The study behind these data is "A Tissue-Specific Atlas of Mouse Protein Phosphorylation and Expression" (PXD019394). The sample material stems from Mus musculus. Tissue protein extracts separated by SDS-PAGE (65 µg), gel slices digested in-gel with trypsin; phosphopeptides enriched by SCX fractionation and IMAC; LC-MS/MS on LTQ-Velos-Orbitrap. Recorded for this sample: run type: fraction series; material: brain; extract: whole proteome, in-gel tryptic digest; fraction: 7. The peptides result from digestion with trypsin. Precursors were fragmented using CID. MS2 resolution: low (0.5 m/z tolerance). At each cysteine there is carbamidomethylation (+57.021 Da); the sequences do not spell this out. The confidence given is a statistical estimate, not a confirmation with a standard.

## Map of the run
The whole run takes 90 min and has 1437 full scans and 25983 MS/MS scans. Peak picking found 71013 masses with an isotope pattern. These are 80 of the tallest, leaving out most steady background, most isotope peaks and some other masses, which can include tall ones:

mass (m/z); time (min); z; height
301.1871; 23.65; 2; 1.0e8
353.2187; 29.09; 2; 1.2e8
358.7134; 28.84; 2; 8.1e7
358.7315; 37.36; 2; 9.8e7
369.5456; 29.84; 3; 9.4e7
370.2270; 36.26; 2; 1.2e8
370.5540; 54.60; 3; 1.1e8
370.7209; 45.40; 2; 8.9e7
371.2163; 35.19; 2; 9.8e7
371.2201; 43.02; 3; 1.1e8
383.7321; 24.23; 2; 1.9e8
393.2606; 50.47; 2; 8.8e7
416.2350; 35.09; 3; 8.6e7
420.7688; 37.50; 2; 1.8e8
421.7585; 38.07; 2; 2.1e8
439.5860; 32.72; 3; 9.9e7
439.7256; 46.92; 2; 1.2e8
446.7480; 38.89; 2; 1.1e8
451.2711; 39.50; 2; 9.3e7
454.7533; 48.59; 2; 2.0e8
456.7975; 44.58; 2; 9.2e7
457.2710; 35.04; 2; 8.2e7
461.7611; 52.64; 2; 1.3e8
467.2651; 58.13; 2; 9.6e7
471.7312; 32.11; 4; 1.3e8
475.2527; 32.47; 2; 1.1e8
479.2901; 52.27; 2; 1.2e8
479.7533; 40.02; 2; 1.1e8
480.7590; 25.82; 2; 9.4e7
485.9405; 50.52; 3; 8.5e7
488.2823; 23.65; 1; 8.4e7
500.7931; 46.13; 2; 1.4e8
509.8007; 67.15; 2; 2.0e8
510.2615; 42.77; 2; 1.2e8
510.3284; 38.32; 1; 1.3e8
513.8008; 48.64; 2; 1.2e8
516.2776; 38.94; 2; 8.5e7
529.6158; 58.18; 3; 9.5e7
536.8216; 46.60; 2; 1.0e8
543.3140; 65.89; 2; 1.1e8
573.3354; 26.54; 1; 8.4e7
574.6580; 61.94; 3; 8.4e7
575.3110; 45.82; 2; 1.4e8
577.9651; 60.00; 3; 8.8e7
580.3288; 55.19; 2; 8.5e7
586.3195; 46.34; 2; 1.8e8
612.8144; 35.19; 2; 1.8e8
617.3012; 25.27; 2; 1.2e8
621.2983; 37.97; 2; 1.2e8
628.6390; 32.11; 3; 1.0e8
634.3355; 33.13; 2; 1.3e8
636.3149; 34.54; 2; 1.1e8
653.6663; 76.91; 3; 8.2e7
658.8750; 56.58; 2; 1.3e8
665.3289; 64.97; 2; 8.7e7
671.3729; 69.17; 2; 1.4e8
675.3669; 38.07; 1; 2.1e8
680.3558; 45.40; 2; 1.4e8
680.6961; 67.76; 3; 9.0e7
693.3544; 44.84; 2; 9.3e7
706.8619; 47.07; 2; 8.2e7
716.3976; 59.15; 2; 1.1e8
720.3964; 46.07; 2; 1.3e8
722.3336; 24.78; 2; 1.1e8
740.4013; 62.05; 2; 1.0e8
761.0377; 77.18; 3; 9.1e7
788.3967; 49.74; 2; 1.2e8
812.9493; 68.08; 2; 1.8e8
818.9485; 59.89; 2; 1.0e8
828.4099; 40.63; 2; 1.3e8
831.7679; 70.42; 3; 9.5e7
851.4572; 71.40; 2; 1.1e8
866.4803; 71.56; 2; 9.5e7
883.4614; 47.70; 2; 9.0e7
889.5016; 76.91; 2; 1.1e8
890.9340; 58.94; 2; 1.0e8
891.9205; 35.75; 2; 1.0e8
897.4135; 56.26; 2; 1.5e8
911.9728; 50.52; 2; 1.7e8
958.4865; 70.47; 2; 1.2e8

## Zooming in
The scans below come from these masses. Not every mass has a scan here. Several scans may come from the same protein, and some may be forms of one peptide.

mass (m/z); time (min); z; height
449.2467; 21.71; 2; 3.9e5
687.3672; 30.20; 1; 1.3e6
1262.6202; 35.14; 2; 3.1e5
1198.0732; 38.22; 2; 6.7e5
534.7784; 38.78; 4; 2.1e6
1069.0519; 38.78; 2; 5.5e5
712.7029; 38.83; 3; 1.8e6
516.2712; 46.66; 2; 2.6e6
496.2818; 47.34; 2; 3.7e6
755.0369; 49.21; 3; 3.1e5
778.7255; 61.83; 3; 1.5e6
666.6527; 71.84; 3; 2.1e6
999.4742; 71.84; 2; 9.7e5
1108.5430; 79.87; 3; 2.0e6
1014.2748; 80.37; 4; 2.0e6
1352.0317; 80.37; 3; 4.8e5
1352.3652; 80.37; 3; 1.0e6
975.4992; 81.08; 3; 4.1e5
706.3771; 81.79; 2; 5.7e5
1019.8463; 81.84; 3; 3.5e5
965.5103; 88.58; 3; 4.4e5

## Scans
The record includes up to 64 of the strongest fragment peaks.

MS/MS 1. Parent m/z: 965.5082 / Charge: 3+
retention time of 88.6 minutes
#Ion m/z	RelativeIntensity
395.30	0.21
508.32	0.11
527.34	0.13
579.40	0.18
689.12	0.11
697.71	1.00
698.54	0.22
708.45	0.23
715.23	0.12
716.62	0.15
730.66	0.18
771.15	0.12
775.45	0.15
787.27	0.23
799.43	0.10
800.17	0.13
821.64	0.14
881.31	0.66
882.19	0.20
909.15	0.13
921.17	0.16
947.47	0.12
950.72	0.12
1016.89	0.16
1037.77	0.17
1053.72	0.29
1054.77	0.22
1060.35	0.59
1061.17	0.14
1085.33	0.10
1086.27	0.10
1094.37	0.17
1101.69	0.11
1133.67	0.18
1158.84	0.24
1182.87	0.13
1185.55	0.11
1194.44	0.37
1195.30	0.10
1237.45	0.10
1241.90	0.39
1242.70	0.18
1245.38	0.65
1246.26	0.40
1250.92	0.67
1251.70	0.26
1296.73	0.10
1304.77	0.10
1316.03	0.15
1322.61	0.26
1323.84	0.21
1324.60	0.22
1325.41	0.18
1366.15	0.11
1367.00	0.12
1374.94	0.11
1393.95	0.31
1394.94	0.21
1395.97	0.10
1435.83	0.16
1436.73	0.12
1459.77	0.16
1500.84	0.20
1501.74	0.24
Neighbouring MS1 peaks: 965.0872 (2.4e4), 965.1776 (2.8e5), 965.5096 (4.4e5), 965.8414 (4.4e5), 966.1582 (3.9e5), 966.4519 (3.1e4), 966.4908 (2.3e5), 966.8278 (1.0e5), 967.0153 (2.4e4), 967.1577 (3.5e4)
Peak annotations: {"1053.72": "y11", "697.71": "y14^2 +PN[+0.9840]E", "800.17": "y16^2 +GF", "881.31": "y17^2 +Y", "1060.35": "y21^2", "1245.38": "y24^2 +PCI", "775.45": "b7", "1133.67": "b11", "1296.73": "b12 +Y", "1500.84": "b14 +GF", "799.43": "b15^2 +P", "1374.94": "b27^2", "1182.87": "y12 or b23^2", "1054.77": "y11 isotope", "1501.74": "b14 isotope"}
Proposed sequence: SVAFPCISTGIYGFPN[+0.9840]EPAAVIALGTIK
Confidence: 65%
Competing matches: SVAFPCISTGIYGFPNEPAAVIALGTIK picked at isotope +1 10%
Deamidation and a 13C precursor both add about 1 Da.
Protein: ADP-ribose glycohydrolase MACROD2 (Macrod2, Q3UYG8), if the peptide is right

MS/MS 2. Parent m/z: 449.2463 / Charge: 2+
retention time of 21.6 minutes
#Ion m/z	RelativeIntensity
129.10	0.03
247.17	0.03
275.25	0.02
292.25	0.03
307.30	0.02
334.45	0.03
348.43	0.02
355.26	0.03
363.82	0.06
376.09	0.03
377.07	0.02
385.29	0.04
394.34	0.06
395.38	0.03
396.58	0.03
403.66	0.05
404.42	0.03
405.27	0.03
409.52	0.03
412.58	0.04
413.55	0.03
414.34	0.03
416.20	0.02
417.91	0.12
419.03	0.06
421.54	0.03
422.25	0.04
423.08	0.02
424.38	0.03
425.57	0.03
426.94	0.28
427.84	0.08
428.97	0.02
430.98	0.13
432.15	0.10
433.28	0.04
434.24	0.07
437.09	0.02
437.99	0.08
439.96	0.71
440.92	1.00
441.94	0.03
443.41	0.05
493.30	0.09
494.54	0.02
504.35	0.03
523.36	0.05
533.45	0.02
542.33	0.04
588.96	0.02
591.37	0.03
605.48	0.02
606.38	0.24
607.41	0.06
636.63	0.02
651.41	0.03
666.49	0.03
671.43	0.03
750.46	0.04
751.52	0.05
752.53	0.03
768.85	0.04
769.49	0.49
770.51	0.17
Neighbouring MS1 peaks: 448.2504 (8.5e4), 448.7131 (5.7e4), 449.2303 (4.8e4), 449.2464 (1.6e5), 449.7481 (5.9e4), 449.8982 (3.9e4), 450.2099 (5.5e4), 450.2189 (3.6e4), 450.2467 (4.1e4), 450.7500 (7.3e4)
Peak annotations: {"307.30": "y2 +CK", "394.34": "y3 +S", "493.30": "y4 +V", "606.38": "y5 +L", "769.49": "y6 +Y", "292.25": "b2 +KY", "405.27": "b3 +L", "504.35": "b4 +V", "591.37": "b5 +S", "275.25": "b2-NH3", "439.96": "precursor-H2O^2", "607.41": "y5 isotope", "770.51": "y6 isotope"}
Proposed sequence: KYLVSCK
Confidence: 99%
Protein: Acyl-coenzyme A thioesterase 11 (Acot11, Q8VHQ9)

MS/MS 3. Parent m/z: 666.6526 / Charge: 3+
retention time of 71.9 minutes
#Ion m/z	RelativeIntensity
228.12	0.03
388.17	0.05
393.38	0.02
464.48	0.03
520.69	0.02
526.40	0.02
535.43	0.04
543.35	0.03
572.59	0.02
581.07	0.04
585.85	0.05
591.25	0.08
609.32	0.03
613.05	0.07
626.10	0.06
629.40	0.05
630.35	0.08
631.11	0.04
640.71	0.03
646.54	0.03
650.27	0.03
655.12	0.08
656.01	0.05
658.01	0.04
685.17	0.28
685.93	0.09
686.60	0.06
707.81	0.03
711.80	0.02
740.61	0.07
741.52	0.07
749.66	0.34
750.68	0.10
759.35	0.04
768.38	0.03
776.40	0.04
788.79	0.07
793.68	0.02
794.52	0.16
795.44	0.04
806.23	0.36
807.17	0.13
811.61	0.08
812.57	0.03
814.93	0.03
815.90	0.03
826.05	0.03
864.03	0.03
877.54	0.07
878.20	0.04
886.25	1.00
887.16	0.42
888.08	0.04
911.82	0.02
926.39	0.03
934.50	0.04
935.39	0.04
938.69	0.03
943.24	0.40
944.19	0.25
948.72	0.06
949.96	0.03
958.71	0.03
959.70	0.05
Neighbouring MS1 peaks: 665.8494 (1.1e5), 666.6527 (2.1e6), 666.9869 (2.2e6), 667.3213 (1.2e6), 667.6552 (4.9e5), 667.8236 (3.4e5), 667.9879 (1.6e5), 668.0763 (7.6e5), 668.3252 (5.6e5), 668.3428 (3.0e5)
Peak annotations: {"464.48": "y4", "811.61": "y7 +FEA", "685.17": "y12^2", "749.66": "y13^2 +E", "806.23": "y14^2 +L", "886.25": "y15^2 +C", "591.25": "y15^3", "943.24": "y16^2 +N", "228.12": "b2 +IN", "388.17": "b3 +C", "630.35": "b5 +LE", "794.52": "y7-NH3", "795.44": "y7-NH3 isotope", "812.57": "y7 isotope"}
Proposed sequence: INCLEGSHEFFEAIGFK
Confidence: 99%
Protein: UBX domain-containing protein 6 (Ubxn6, Q99PL6)

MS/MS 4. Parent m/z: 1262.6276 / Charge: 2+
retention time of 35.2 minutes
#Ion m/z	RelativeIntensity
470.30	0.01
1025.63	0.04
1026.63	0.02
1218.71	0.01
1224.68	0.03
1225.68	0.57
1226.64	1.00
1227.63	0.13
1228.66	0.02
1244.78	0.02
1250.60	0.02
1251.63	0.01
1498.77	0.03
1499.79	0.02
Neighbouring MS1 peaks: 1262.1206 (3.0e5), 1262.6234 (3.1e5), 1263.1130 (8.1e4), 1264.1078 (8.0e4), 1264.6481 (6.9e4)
Peak annotations: {"470.30": "y4", "1025.63": "y10", "1250.60": "y13 +PGA", "1498.77": "b15", "1026.63": "y10 isotope", "1251.63": "y13 isotope", "1499.79": "b15 isotope"}
Proposed sequence: KELQAEATSSNNPGAPGTNSVPEPK picked at isotope +1
Confidence: 55%
Protein: UBX domain-containing protein 6 (Ubxn6, Q99PL6), if the peptide is right

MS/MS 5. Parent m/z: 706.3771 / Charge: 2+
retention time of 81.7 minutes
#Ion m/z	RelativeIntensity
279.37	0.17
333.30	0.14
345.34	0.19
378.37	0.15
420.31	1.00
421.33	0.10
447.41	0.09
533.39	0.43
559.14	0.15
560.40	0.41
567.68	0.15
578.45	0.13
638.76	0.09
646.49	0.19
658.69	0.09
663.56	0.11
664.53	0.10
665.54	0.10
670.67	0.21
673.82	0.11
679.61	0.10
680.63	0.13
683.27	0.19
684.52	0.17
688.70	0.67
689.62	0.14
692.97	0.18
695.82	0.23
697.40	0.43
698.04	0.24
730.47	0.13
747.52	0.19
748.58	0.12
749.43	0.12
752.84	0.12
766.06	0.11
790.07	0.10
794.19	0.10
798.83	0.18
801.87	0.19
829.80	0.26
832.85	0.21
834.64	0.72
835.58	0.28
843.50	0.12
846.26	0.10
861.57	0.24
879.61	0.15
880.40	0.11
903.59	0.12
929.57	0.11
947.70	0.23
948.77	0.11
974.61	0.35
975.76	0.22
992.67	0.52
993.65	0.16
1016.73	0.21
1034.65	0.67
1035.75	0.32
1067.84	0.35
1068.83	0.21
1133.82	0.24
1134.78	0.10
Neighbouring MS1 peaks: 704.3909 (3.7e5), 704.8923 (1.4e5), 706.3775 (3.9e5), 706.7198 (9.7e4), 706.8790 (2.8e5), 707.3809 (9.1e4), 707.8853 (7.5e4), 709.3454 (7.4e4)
Peak annotations: {"333.30": "y2 +WK", "420.31": "y3 +S", "533.39": "y4 +L", "646.49": "y5 +I", "747.52": "y6 +T", "834.64": "y7 +S", "947.70": "y8 +L", "1034.65": "y9 +S", "1133.82": "y10 +V", "567.68": "y10^2", "279.37": "b2 +DY", "378.37": "b3 +V", "578.45": "b5 +SL", "665.54": "b6 +S", "879.61": "b8 +TI", "992.67": "b9 +L", "1016.73": "y9-H2O", "560.40": "b5-H2O", "861.57": "b8-H2O", "974.61": "b9-H2O", "697.40": "precursor-H2O^2", "421.33": "y3 isotope", "748.58": "y6 isotope", "835.58": "y7 isotope", "948.77": "y8 isotope", "975.76": "b9-H2O isotope", "993.65": "b9 isotope", "1035.75": "y9 isotope", "1134.78": "y10 isotope"}
Proposed sequence: DYVSLSTILSWK
Confidence: 99%
Protein: ADP-ribose glycohydrolase MACROD2 (Macrod2, Q3UYG8)

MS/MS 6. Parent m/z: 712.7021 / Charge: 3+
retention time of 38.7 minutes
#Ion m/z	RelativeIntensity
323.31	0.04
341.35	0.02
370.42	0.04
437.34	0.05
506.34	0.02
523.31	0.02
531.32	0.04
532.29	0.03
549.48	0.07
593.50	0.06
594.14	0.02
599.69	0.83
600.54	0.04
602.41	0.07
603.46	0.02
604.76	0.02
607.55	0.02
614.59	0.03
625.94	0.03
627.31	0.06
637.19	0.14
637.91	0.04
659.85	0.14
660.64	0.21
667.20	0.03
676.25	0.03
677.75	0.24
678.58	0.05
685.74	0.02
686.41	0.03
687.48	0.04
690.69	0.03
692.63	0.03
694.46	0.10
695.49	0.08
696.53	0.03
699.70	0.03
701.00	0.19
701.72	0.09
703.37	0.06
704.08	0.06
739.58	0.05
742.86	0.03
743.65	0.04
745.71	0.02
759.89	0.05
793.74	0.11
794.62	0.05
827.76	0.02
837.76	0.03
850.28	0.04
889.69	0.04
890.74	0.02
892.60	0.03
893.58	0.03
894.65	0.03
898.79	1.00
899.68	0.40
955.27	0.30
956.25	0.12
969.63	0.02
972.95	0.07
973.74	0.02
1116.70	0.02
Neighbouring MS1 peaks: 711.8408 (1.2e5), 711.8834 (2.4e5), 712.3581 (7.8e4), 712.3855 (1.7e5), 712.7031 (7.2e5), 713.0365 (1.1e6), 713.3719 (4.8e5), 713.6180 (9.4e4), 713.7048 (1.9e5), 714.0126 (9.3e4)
Peak annotations: {"602.41": "y6", "549.48": "y10^2", "742.86": "y13^2 +EEE", "793.74": "y14^2 +T", "898.79": "y16^2 +PL", "599.69": "y16^3", "955.27": "y17^2 +I", "637.19": "y17^3", "341.35": "b3 +QVI", "603.46": "y6 isotope"}
Proposed sequence: QVIPLTEEEKTEHGVAAER
Confidence: 99%
Protein: Acyl-coenzyme A thioesterase 11 (Acot11, Q8VHQ9)

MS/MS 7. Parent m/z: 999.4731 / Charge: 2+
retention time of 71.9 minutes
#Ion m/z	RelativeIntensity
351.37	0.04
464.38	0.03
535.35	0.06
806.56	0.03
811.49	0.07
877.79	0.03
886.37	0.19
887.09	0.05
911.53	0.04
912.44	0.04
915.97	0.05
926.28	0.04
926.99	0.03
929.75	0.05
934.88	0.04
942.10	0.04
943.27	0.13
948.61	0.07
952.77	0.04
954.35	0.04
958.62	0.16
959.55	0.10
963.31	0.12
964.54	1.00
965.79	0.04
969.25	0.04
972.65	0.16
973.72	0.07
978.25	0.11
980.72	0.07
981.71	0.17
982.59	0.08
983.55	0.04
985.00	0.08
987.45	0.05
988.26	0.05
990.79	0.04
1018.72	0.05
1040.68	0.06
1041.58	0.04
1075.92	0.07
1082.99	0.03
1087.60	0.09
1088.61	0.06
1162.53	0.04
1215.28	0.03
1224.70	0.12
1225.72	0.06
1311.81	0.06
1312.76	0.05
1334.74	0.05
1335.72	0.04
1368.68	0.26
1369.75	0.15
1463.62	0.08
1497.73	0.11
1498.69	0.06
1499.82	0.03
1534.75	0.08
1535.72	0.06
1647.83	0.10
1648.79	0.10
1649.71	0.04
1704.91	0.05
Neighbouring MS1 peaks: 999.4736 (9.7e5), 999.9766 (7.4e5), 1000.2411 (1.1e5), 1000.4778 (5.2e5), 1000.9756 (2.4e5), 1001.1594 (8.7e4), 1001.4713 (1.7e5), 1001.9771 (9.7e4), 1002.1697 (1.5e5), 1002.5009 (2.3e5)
Same neutral mass as scan 3, at another charge and at about the same time. Shared peaks include that scan's y4, y7, y15^2 and y16^2.
Peak annotations: {"351.37": "y3 +GFK", "464.38": "y4 +I", "535.35": "y5 +A", "811.49": "y7 +FE", "958.62": "y8 +F", "1087.60": "y9 +E", "1224.70": "y10 +H", "1311.81": "y11 +S", "1368.68": "y12 +G", "1497.73": "y13 +E", "886.37": "y15^2 +CL", "943.27": "y16^2 +N", "911.53": "b8", "1334.74": "b11 +EFF", "1463.62": "b12 +E", "1534.75": "b13 +A", "1647.83": "b14 +I", "1704.91": "b15 +G", "959.55": "y8 isotope", "1088.61": "y9 isotope", "1225.72": "y10 isotope", "1312.76": "y11 isotope", "1335.72": "b11 isotope", "1369.75": "y12 isotope", "1498.69": "y13 isotope", "1535.72": "b13 isotope", "1648.79": "b14 isotope"}
Proposed sequence: INCLEGSHEFFEAIGFK
Confidence: 99%
Protein: UBX domain-containing protein 6 (Ubxn6, Q99PL6)

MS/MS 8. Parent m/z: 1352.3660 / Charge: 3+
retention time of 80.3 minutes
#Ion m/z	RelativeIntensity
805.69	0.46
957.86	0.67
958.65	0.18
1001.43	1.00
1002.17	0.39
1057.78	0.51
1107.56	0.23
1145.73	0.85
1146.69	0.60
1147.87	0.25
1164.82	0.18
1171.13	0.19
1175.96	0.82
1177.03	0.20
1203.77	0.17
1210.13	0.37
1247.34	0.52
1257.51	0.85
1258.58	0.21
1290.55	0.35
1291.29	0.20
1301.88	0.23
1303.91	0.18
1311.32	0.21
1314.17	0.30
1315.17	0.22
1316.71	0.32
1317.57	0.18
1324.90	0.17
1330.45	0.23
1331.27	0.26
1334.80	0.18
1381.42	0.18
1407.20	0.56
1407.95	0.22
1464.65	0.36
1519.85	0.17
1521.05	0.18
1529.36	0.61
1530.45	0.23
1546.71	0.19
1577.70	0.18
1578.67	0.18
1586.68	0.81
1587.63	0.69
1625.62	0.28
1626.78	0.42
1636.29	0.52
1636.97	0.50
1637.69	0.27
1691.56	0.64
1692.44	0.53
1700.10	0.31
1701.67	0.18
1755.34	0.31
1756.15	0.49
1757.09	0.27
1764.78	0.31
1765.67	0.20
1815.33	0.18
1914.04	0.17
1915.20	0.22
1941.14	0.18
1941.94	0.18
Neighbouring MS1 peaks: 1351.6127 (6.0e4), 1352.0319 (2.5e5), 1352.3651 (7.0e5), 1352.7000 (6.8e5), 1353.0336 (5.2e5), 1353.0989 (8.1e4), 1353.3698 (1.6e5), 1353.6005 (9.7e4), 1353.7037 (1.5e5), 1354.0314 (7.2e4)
Peak annotations: {"805.69": "y7", "1145.73": "y10 +PQD", "1546.71": "y14", "1915.20": "y18", "957.86": "y18^2", "1001.43": "y19^2 +S", "1107.56": "y21^2 +VI", "1175.96": "y22^2 +H", "1257.51": "y23^2 +Y", "1314.17": "y24^2 +I", "1407.20": "y26^2 +DA", "1464.65": "y27^2 +D", "1529.36": "y28^2 +E", "1586.68": "y29^2 +D", "1636.29": "y30^2 +V", "1764.78": "y32^2 +QQ", "1247.34": "y34^3 +LV", "1290.55": "y35^3 +E", "1625.62": "b30^2", "1941.14": "b36^2", "1146.69": "y10 isotope"}
Proposed sequence: SVELVQQVDEDDAIYHVISPALSGN[+0.9840]TKPQDFVILASR
Confidence: 55%
Competing matches: SVELVQQVDEDDAIYHVISPALSGNTKPQ[+0.9840]DFVILASR 25%
The site of the modification is ambiguous.
Protein: Acyl-coenzyme A thioesterase 11 (Acot11, Q8VHQ9), if the peptide is right

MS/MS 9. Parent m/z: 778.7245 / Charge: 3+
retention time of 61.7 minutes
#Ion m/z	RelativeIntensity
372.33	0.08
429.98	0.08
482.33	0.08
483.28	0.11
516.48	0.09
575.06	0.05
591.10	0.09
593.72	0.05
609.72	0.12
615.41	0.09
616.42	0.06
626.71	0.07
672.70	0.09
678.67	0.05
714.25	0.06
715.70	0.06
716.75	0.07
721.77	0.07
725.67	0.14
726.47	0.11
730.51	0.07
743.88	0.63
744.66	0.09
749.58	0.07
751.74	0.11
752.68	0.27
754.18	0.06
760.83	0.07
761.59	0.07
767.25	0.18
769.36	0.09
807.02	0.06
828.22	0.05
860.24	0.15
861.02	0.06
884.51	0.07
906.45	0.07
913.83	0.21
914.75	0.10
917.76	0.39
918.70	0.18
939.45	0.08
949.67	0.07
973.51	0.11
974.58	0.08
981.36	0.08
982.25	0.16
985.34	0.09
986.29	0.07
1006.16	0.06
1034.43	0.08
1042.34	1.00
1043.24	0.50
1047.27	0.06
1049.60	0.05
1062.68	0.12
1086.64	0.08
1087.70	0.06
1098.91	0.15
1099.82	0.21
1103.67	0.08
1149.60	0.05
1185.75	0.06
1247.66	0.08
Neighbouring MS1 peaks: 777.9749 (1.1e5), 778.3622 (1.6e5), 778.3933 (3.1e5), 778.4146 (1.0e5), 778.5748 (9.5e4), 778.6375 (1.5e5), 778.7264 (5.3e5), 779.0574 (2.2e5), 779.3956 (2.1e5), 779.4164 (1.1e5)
Peak annotations: {"372.33": "y3 +PQK", "730.51": "y6 +DDQ", "973.51": "y8 +DK", "1086.64": "y9 +L", "1185.75": "y10 +V", "767.25": "y13^2 +TFV", "985.34": "y17^2", "1042.34": "y18^2 +N", "1098.91": "y19^2 +I", "1049.60": "b9", "575.06": "b10^2 +V", "1247.66": "b11 +V", "860.24": "b15^2", "917.76": "b16^2 +D", "981.36": "b17^2 +Q", "482.33": "y4-H2O", "483.28": "y4-NH3", "884.51": "b8-H2O", "615.41": "y5 or b11-H2O^2", "974.58": "y8 isotope", "1087.70": "y9 isotope"}
Proposed sequence: HINSAFMTFVVLDKDDQPQK picked at isotope +1
Confidence: 75%
Competing matches: HINSAFMTFVVLDKDDQ[+0.9840]PQK 10%; HIN[+0.9840]SAFMTFVVLDKDDQPQK 10%
Deamidation and a 13C precursor both add about 1 Da.
Protein: Acyl-coenzyme A thioesterase 11 (Acot11, Q8VHQ9)

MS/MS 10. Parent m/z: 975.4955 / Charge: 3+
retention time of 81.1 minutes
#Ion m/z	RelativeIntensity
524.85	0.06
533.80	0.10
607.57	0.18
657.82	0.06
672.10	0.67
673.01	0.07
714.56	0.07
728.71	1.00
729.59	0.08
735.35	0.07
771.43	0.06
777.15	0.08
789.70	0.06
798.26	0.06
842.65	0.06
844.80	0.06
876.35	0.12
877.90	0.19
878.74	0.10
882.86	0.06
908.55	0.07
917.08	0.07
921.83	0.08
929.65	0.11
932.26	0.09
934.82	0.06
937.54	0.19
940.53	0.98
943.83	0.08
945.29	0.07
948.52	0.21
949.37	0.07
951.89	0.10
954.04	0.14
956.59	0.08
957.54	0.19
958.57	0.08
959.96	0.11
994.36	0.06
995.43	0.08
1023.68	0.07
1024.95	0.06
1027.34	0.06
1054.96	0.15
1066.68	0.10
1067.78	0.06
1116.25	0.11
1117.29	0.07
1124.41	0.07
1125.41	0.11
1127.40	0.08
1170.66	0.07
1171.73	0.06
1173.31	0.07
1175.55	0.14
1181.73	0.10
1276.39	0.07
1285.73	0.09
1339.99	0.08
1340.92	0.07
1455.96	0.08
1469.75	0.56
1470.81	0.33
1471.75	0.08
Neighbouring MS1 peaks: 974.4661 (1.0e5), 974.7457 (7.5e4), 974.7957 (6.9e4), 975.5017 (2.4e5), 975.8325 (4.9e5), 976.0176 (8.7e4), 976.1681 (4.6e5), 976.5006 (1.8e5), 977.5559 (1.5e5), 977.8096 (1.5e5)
Peak annotations: {"1023.68": "y9", "1170.66": "y10 +F", "1285.73": "y11 +D", "1469.75": "y13 +PS", "735.35": "y13^2", "1339.99": "y24^2", "842.65": "b8", "929.65": "b9 +S", "1066.68": "b10 +H", "533.80": "b10^2", "607.57": "b11^2 +F", "672.10": "b12^2 +E", "1455.96": "b13 +L", "728.71": "b13^2", "777.15": "b14^2 +P", "877.90": "b16^2 +SD", "951.89": "b17^2 +F", "1175.55": "b21^2", "1116.25": "b20-H2O^2", "1125.41": "b20^2 or y20-H2O^2", "1067.78": "b10 isotope", "1171.73": "y10 isotope", "1470.81": "y13 isotope"}
Proposed sequence: VFRPSALASHFELPSDFFSLTAEEVK
Confidence: 99%
Protein: UBX domain-containing protein 6 (Ubxn6, Q99PL6)

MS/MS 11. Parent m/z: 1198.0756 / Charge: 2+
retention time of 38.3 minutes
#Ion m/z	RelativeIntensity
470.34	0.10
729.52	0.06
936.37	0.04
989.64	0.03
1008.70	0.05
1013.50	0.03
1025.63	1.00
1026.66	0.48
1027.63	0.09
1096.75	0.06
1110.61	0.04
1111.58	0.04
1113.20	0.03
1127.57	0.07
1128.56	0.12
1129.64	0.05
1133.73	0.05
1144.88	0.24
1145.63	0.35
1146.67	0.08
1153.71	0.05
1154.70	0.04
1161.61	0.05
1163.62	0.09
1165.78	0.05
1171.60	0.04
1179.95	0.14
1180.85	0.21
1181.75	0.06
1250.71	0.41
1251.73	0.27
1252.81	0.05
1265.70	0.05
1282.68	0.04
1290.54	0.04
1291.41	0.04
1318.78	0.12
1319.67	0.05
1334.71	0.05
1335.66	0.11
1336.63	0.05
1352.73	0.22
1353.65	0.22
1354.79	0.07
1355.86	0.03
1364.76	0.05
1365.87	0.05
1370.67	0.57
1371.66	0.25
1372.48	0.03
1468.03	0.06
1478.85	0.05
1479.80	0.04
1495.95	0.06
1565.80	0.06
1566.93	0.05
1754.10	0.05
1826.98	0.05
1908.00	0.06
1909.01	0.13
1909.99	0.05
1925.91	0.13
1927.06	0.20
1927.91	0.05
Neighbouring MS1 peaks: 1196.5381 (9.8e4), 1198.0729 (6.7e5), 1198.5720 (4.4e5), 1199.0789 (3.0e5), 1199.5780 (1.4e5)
Peak annotations: {"470.34": "y4", "1025.63": "y10", "1096.75": "y11 +A", "1153.71": "y12 +G", "1250.71": "y13 +P", "1364.76": "y14 +N", "1478.85": "y15 +N", "1565.80": "y16 +S", "1133.73": "y23^2", "1145.63": "b11", "1370.67": "b14 +PGA", "1826.98": "b19", "1925.91": "b20 +V", "1008.70": "y10-NH3", "1013.50": "b10-H2O", "1127.57": "b11-H2O", "1128.56": "b11-NH3", "1282.68": "b13-NH3", "1352.73": "b14-H2O", "1908.00": "b20-H2O", "1909.01": "b20-NH3", "1026.66": "y10 isotope", "1129.64": "b11-NH3 isotope", "1146.67": "b11 isotope", "1154.70": "y12 isotope", "1251.73": "y13 isotope", "1365.87": "y14 isotope", "1371.66": "b14 isotope", "1479.80": "y15 isotope", "1566.93": "y16 isotope", "1909.99": "b20-NH3 isotope"}
Proposed sequence: ELQAEATSSNNPGAPGTNSVPEPK
Confidence: 99%
Protein: UBX domain-containing protein 6 (Ubxn6, Q99PL6)

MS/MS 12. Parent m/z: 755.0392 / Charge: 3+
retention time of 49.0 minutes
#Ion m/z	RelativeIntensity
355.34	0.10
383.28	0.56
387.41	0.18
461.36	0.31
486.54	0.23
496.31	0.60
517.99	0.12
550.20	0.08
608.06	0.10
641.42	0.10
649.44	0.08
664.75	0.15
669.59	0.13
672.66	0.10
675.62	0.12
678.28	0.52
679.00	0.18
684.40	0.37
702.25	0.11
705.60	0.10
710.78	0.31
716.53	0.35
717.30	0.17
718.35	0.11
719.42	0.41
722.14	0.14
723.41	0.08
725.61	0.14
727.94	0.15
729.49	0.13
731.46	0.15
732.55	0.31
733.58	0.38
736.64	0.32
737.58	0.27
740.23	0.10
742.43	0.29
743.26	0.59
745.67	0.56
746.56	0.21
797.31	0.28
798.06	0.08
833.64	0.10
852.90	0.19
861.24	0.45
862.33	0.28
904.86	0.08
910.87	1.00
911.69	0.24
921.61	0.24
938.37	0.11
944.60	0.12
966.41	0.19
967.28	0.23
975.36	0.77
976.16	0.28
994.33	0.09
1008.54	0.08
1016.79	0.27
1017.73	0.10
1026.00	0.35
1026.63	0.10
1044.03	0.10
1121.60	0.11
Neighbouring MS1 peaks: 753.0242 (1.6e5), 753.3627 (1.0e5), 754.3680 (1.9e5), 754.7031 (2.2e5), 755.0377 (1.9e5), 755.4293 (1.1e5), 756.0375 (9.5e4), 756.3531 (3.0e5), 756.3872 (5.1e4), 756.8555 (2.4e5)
Peak annotations: {"921.61": "y7", "461.36": "y7^2", "517.99": "y8^2 +L", "731.46": "y12^2", "861.24": "y14^2 +QM", "910.87": "y15^2 +V", "1026.00": "y17^2 +TE", "684.40": "y17^3", "716.53": "y18^3 +P", "719.42": "b13^2", "1044.03": "b18^2", "975.36": "y16^2 or b17^2"}
Proposed sequence: NPTEVQMSQLVLPCHTNHR picked at isotope +2
Confidence: 85%
Competing matches: NPTEVQMSQ[+0.9840]LVLPCHTNHR picked at isotope +1 10%
Deamidation and a 13C precursor both add about 1 Da.
Protein: Acyl-coenzyme A thioesterase 11 (Acot11, Q8VHQ9)

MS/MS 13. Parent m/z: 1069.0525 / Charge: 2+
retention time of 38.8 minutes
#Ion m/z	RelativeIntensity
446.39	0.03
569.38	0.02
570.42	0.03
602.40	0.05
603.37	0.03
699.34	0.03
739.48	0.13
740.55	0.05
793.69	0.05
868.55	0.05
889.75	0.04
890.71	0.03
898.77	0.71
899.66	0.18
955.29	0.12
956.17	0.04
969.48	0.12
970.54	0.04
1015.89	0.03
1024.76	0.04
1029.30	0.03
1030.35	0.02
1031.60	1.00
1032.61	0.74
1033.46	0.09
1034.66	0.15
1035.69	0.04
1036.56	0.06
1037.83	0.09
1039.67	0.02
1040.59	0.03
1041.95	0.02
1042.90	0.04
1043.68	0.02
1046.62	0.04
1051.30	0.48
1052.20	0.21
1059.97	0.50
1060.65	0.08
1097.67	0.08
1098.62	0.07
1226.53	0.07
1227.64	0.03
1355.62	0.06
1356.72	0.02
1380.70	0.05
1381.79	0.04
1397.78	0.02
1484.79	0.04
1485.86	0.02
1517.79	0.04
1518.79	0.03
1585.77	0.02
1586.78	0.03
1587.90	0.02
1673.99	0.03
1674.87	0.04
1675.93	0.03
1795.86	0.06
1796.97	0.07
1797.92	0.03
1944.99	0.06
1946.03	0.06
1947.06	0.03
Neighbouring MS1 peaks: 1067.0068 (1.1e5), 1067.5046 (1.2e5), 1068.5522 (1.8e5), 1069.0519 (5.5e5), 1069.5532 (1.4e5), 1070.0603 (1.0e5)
Peak annotations: {"446.39": "y4", "602.40": "y6 +GV", "739.48": "y7 +H", "868.55": "y8 +E", "969.48": "y9 +T", "1097.67": "y10 +K", "1226.53": "y11 +E", "1355.62": "y12 +E", "1484.79": "y13 +E", "1585.77": "y14 +T", "1795.86": "y16 +PL", "898.77": "y16^2", "955.29": "y17^2 +I", "1039.67": "b9", "1397.78": "b12 +KTE", "1380.70": "b12-NH3", "1517.79": "b13-NH3", "1673.99": "b15-NH3", "1944.99": "b18-NH3", "1059.97": "precursor-H2O^2", "603.37": "y6 isotope", "740.55": "y7 isotope", "970.54": "y9 isotope", "1098.62": "y10 isotope", "1227.64": "y11 isotope", "1356.72": "y12 isotope", "1381.79": "b12-NH3 isotope", "1485.86": "y13 isotope", "1518.79": "b13-NH3 isotope", "1586.78": "y14 isotope", "1796.97": "y16 isotope", "1946.03": "b18-NH3 isotope"}
Proposed sequence: QVIPLTEEEKTEHGVAAER picked at isotope +1
Confidence: 99%
Protein: Acyl-coenzyme A thioesterase 11 (Acot11, Q8VHQ9)

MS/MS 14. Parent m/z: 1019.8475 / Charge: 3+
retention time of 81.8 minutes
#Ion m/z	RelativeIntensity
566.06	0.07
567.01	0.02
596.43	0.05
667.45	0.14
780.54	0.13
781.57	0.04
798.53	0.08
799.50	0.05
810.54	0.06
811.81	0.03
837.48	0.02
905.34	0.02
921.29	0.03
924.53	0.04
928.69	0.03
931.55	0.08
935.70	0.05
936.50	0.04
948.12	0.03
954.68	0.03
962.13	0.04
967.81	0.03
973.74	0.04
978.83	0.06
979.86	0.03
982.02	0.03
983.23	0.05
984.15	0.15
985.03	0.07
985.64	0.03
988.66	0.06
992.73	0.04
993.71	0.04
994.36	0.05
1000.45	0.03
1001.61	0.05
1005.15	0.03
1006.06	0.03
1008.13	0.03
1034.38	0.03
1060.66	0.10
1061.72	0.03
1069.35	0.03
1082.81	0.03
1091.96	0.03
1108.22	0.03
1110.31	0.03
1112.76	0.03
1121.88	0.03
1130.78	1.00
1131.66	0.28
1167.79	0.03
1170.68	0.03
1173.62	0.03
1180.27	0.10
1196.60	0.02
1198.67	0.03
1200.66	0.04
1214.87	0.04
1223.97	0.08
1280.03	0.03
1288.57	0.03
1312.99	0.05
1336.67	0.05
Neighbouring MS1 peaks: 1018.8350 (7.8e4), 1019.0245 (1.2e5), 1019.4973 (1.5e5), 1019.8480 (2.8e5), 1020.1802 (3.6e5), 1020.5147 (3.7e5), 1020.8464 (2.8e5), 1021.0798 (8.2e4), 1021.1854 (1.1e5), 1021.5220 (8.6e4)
Peak annotations: {"810.54": "y7", "1060.66": "y9 +SY", "1173.62": "y10 +L", "931.55": "y16^2", "1130.78": "y19^2 +PWD", "1180.27": "y20^2 +V", "1223.97": "y21^2 +S", "798.53": "b8", "1196.60": "b11 +PWD", "780.54": "b8-H2O", "799.50": "b8 isotope", "1061.72": "y9 isotope"}
Proposed sequence: QAEVALSVPWDPSNQVYLSYYNVSSLK
Confidence: 90%
Protein: Acyl-coenzyme A thioesterase 11 (Acot11, Q8VHQ9)

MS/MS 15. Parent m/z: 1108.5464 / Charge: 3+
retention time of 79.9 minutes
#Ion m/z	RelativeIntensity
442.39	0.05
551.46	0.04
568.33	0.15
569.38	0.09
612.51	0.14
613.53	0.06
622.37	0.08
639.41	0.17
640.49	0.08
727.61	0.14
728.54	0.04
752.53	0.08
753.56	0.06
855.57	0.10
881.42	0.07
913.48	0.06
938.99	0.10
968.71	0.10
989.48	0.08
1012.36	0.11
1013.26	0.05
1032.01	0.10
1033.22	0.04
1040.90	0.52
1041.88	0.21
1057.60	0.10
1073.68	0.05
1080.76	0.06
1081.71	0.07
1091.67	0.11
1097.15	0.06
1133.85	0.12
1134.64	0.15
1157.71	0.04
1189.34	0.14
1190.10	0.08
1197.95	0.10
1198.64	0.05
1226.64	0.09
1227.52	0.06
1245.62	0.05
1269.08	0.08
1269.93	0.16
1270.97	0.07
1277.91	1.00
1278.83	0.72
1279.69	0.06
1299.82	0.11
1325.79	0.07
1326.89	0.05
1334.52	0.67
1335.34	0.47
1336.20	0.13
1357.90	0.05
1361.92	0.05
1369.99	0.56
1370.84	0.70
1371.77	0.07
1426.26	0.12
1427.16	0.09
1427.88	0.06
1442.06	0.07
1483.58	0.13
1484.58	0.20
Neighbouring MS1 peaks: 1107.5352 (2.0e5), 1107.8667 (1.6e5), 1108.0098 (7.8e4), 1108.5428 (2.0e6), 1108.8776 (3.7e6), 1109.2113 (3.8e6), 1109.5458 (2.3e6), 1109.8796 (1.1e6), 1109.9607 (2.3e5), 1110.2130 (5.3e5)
Peak annotations: {"442.39": "y4", "612.51": "y6 +GL", "727.61": "y7 +N[+0.9840]", "855.57": "y8 +Q", "968.71": "y9 +L", "1081.71": "y10 +L", "1012.36": "y18^2", "1040.90": "y19^2 +G", "1133.85": "y20^2 +W", "1197.95": "y21^2 +Q", "1277.91": "y22^2 +C", "1334.52": "y23^2 +I", "1369.99": "y24^2 +A", "1426.26": "y25^2 +L", "1483.58": "y26^2 +N", "989.48": "y26^3", "1427.88": "y13-H2O", "568.33": "b6-H2O", "639.41": "b7-H2O", "752.53": "b8-H2O", "613.53": "y6 isotope", "640.49": "b7-H2O isotope", "728.54": "y7 isotope"}
Proposed sequence: ETGANLAICQWGFDDEANHLLLQN[+0.9840]GLPAVR
Confidence: 98%
Protein: T-complex protein 1 subunit epsilon (Cct5, P80316)

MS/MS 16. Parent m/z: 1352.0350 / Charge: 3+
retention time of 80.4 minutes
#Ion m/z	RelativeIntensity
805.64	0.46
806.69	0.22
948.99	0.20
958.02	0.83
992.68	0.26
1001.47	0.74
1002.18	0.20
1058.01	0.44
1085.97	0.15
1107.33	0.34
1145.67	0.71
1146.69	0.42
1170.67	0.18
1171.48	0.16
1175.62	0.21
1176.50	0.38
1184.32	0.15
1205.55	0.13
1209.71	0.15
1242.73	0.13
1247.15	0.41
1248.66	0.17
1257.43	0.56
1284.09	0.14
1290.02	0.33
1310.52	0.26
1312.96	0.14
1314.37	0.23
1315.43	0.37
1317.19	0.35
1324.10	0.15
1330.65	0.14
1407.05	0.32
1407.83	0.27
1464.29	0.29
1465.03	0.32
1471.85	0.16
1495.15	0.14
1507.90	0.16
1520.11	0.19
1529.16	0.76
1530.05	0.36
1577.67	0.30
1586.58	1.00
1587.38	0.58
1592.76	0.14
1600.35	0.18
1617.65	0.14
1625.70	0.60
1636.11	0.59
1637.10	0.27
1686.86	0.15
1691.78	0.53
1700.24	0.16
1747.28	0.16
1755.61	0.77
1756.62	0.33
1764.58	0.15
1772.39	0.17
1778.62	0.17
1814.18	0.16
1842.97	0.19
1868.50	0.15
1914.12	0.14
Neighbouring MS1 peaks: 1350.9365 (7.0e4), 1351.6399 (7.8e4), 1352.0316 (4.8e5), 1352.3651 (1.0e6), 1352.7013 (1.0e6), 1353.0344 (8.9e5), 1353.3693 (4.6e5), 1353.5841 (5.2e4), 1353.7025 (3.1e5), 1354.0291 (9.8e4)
Peak annotations: {"805.64": "y7", "1145.67": "y10 +PQD", "1914.12": "y18", "958.02": "y18^2", "1001.47": "y19^2 +S", "1107.33": "y21^2 +VI", "1175.62": "y22^2 +H", "1257.43": "y23^2 +Y", "1407.05": "y26^2 +DAI", "1464.29": "y27^2 +D", "1529.16": "y28^2 +E", "1586.58": "y29^2 +D", "1636.11": "y30^2 +V", "1700.24": "y31^2 +Q", "1176.50": "y32^3 +Q", "1247.15": "y34^3 +LV", "1290.02": "y35^3 +E", "1242.73": "b11", "1625.70": "b30^2", "1471.85": "y13-NH3", "1686.86": "b15-H2O", "1058.01": "y20^2 or y29^3", "1284.09": "b24^2 or y35-H2O^3", "806.69": "y7 isotope", "1146.69": "y10 isotope"}
Proposed sequence: SVELVQQVDEDDAIYHVISPALSGNTKPQDFVILASR
Confidence: 90%
Protein: Acyl-coenzyme A thioesterase 11 (Acot11, Q8VHQ9)

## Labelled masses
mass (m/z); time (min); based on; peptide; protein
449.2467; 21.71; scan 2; KYLVSCK; Acot11
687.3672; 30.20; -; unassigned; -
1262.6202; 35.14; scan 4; KELQAEATSSNNPGAPGTNSVPEPK picked at isotope +1 (uncertain); Ubxn6, if the peptide is right
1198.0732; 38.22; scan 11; ELQAEATSSNNPGAPGTNSVPEPK; Ubxn6
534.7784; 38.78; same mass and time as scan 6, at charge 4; QVIPLTEEEKTEHGVAAER; Acot11
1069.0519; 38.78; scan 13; QVIPLTEEEKTEHGVAAER picked at isotope +1; Acot11
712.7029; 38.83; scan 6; QVIPLTEEEKTEHGVAAER; Acot11
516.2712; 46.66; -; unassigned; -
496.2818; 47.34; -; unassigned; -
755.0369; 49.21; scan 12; NPTEVQMSQLVLPCHTNHR picked at isotope +2; Acot11
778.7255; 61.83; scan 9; HINSAFMTFVVLDKDDQPQK picked at isotope +1 (uncertain); Acot11
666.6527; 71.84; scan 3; INCLEGSHEFFEAIGFK; Ubxn6
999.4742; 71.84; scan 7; INCLEGSHEFFEAIGFK; Ubxn6
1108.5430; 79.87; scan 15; ETGANLAICQWGFDDEANHLLLQN[+0.9840]GLPAVR; Cct5
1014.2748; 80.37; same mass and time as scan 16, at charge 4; SVELVQQVDEDDAIYHVISPALSGNTKPQDFVILASR; Acot11
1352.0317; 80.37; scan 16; SVELVQQVDEDDAIYHVISPALSGNTKPQDFVILASR; Acot11
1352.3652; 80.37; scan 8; SVELVQQVDEDDAIYHVISPALSGN[+0.9840]TKPQDFVILASR (uncertain); Acot11, if the peptide is right
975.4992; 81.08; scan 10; VFRPSALASHFELPSDFFSLTAEEVK; Ubxn6
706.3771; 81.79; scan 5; DYVSLSTILSWK; Macrod2
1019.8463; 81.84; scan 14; QAEVALSVPWDPSNQVYLSYYNVSSLK; Acot11
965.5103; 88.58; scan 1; SVAFPCISTGIYGFPN[+0.9840]EPAAVIALGTIK (uncertain); Macrod2, if the peptide is right

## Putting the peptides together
- Scans 2, 6, 9, 12, 13, 14 and 16: 6 peptides of Acyl-coenzyme A thioesterase 11 (Acot11, Q8VHQ9). These scans cover residues 45-63, 164-182, 316-335, 364-397 and 458-494 of its 594 residues. Scan 8 may belong here too.
- Scans 3, 7, 10 and 11: 3 peptides of UBX domain-containing protein 6 (Ubxn6, Q99PL6). These scans cover residues 86-109, 208-224 and 276-301 of its 442 residues. Scan 4 may belong here too.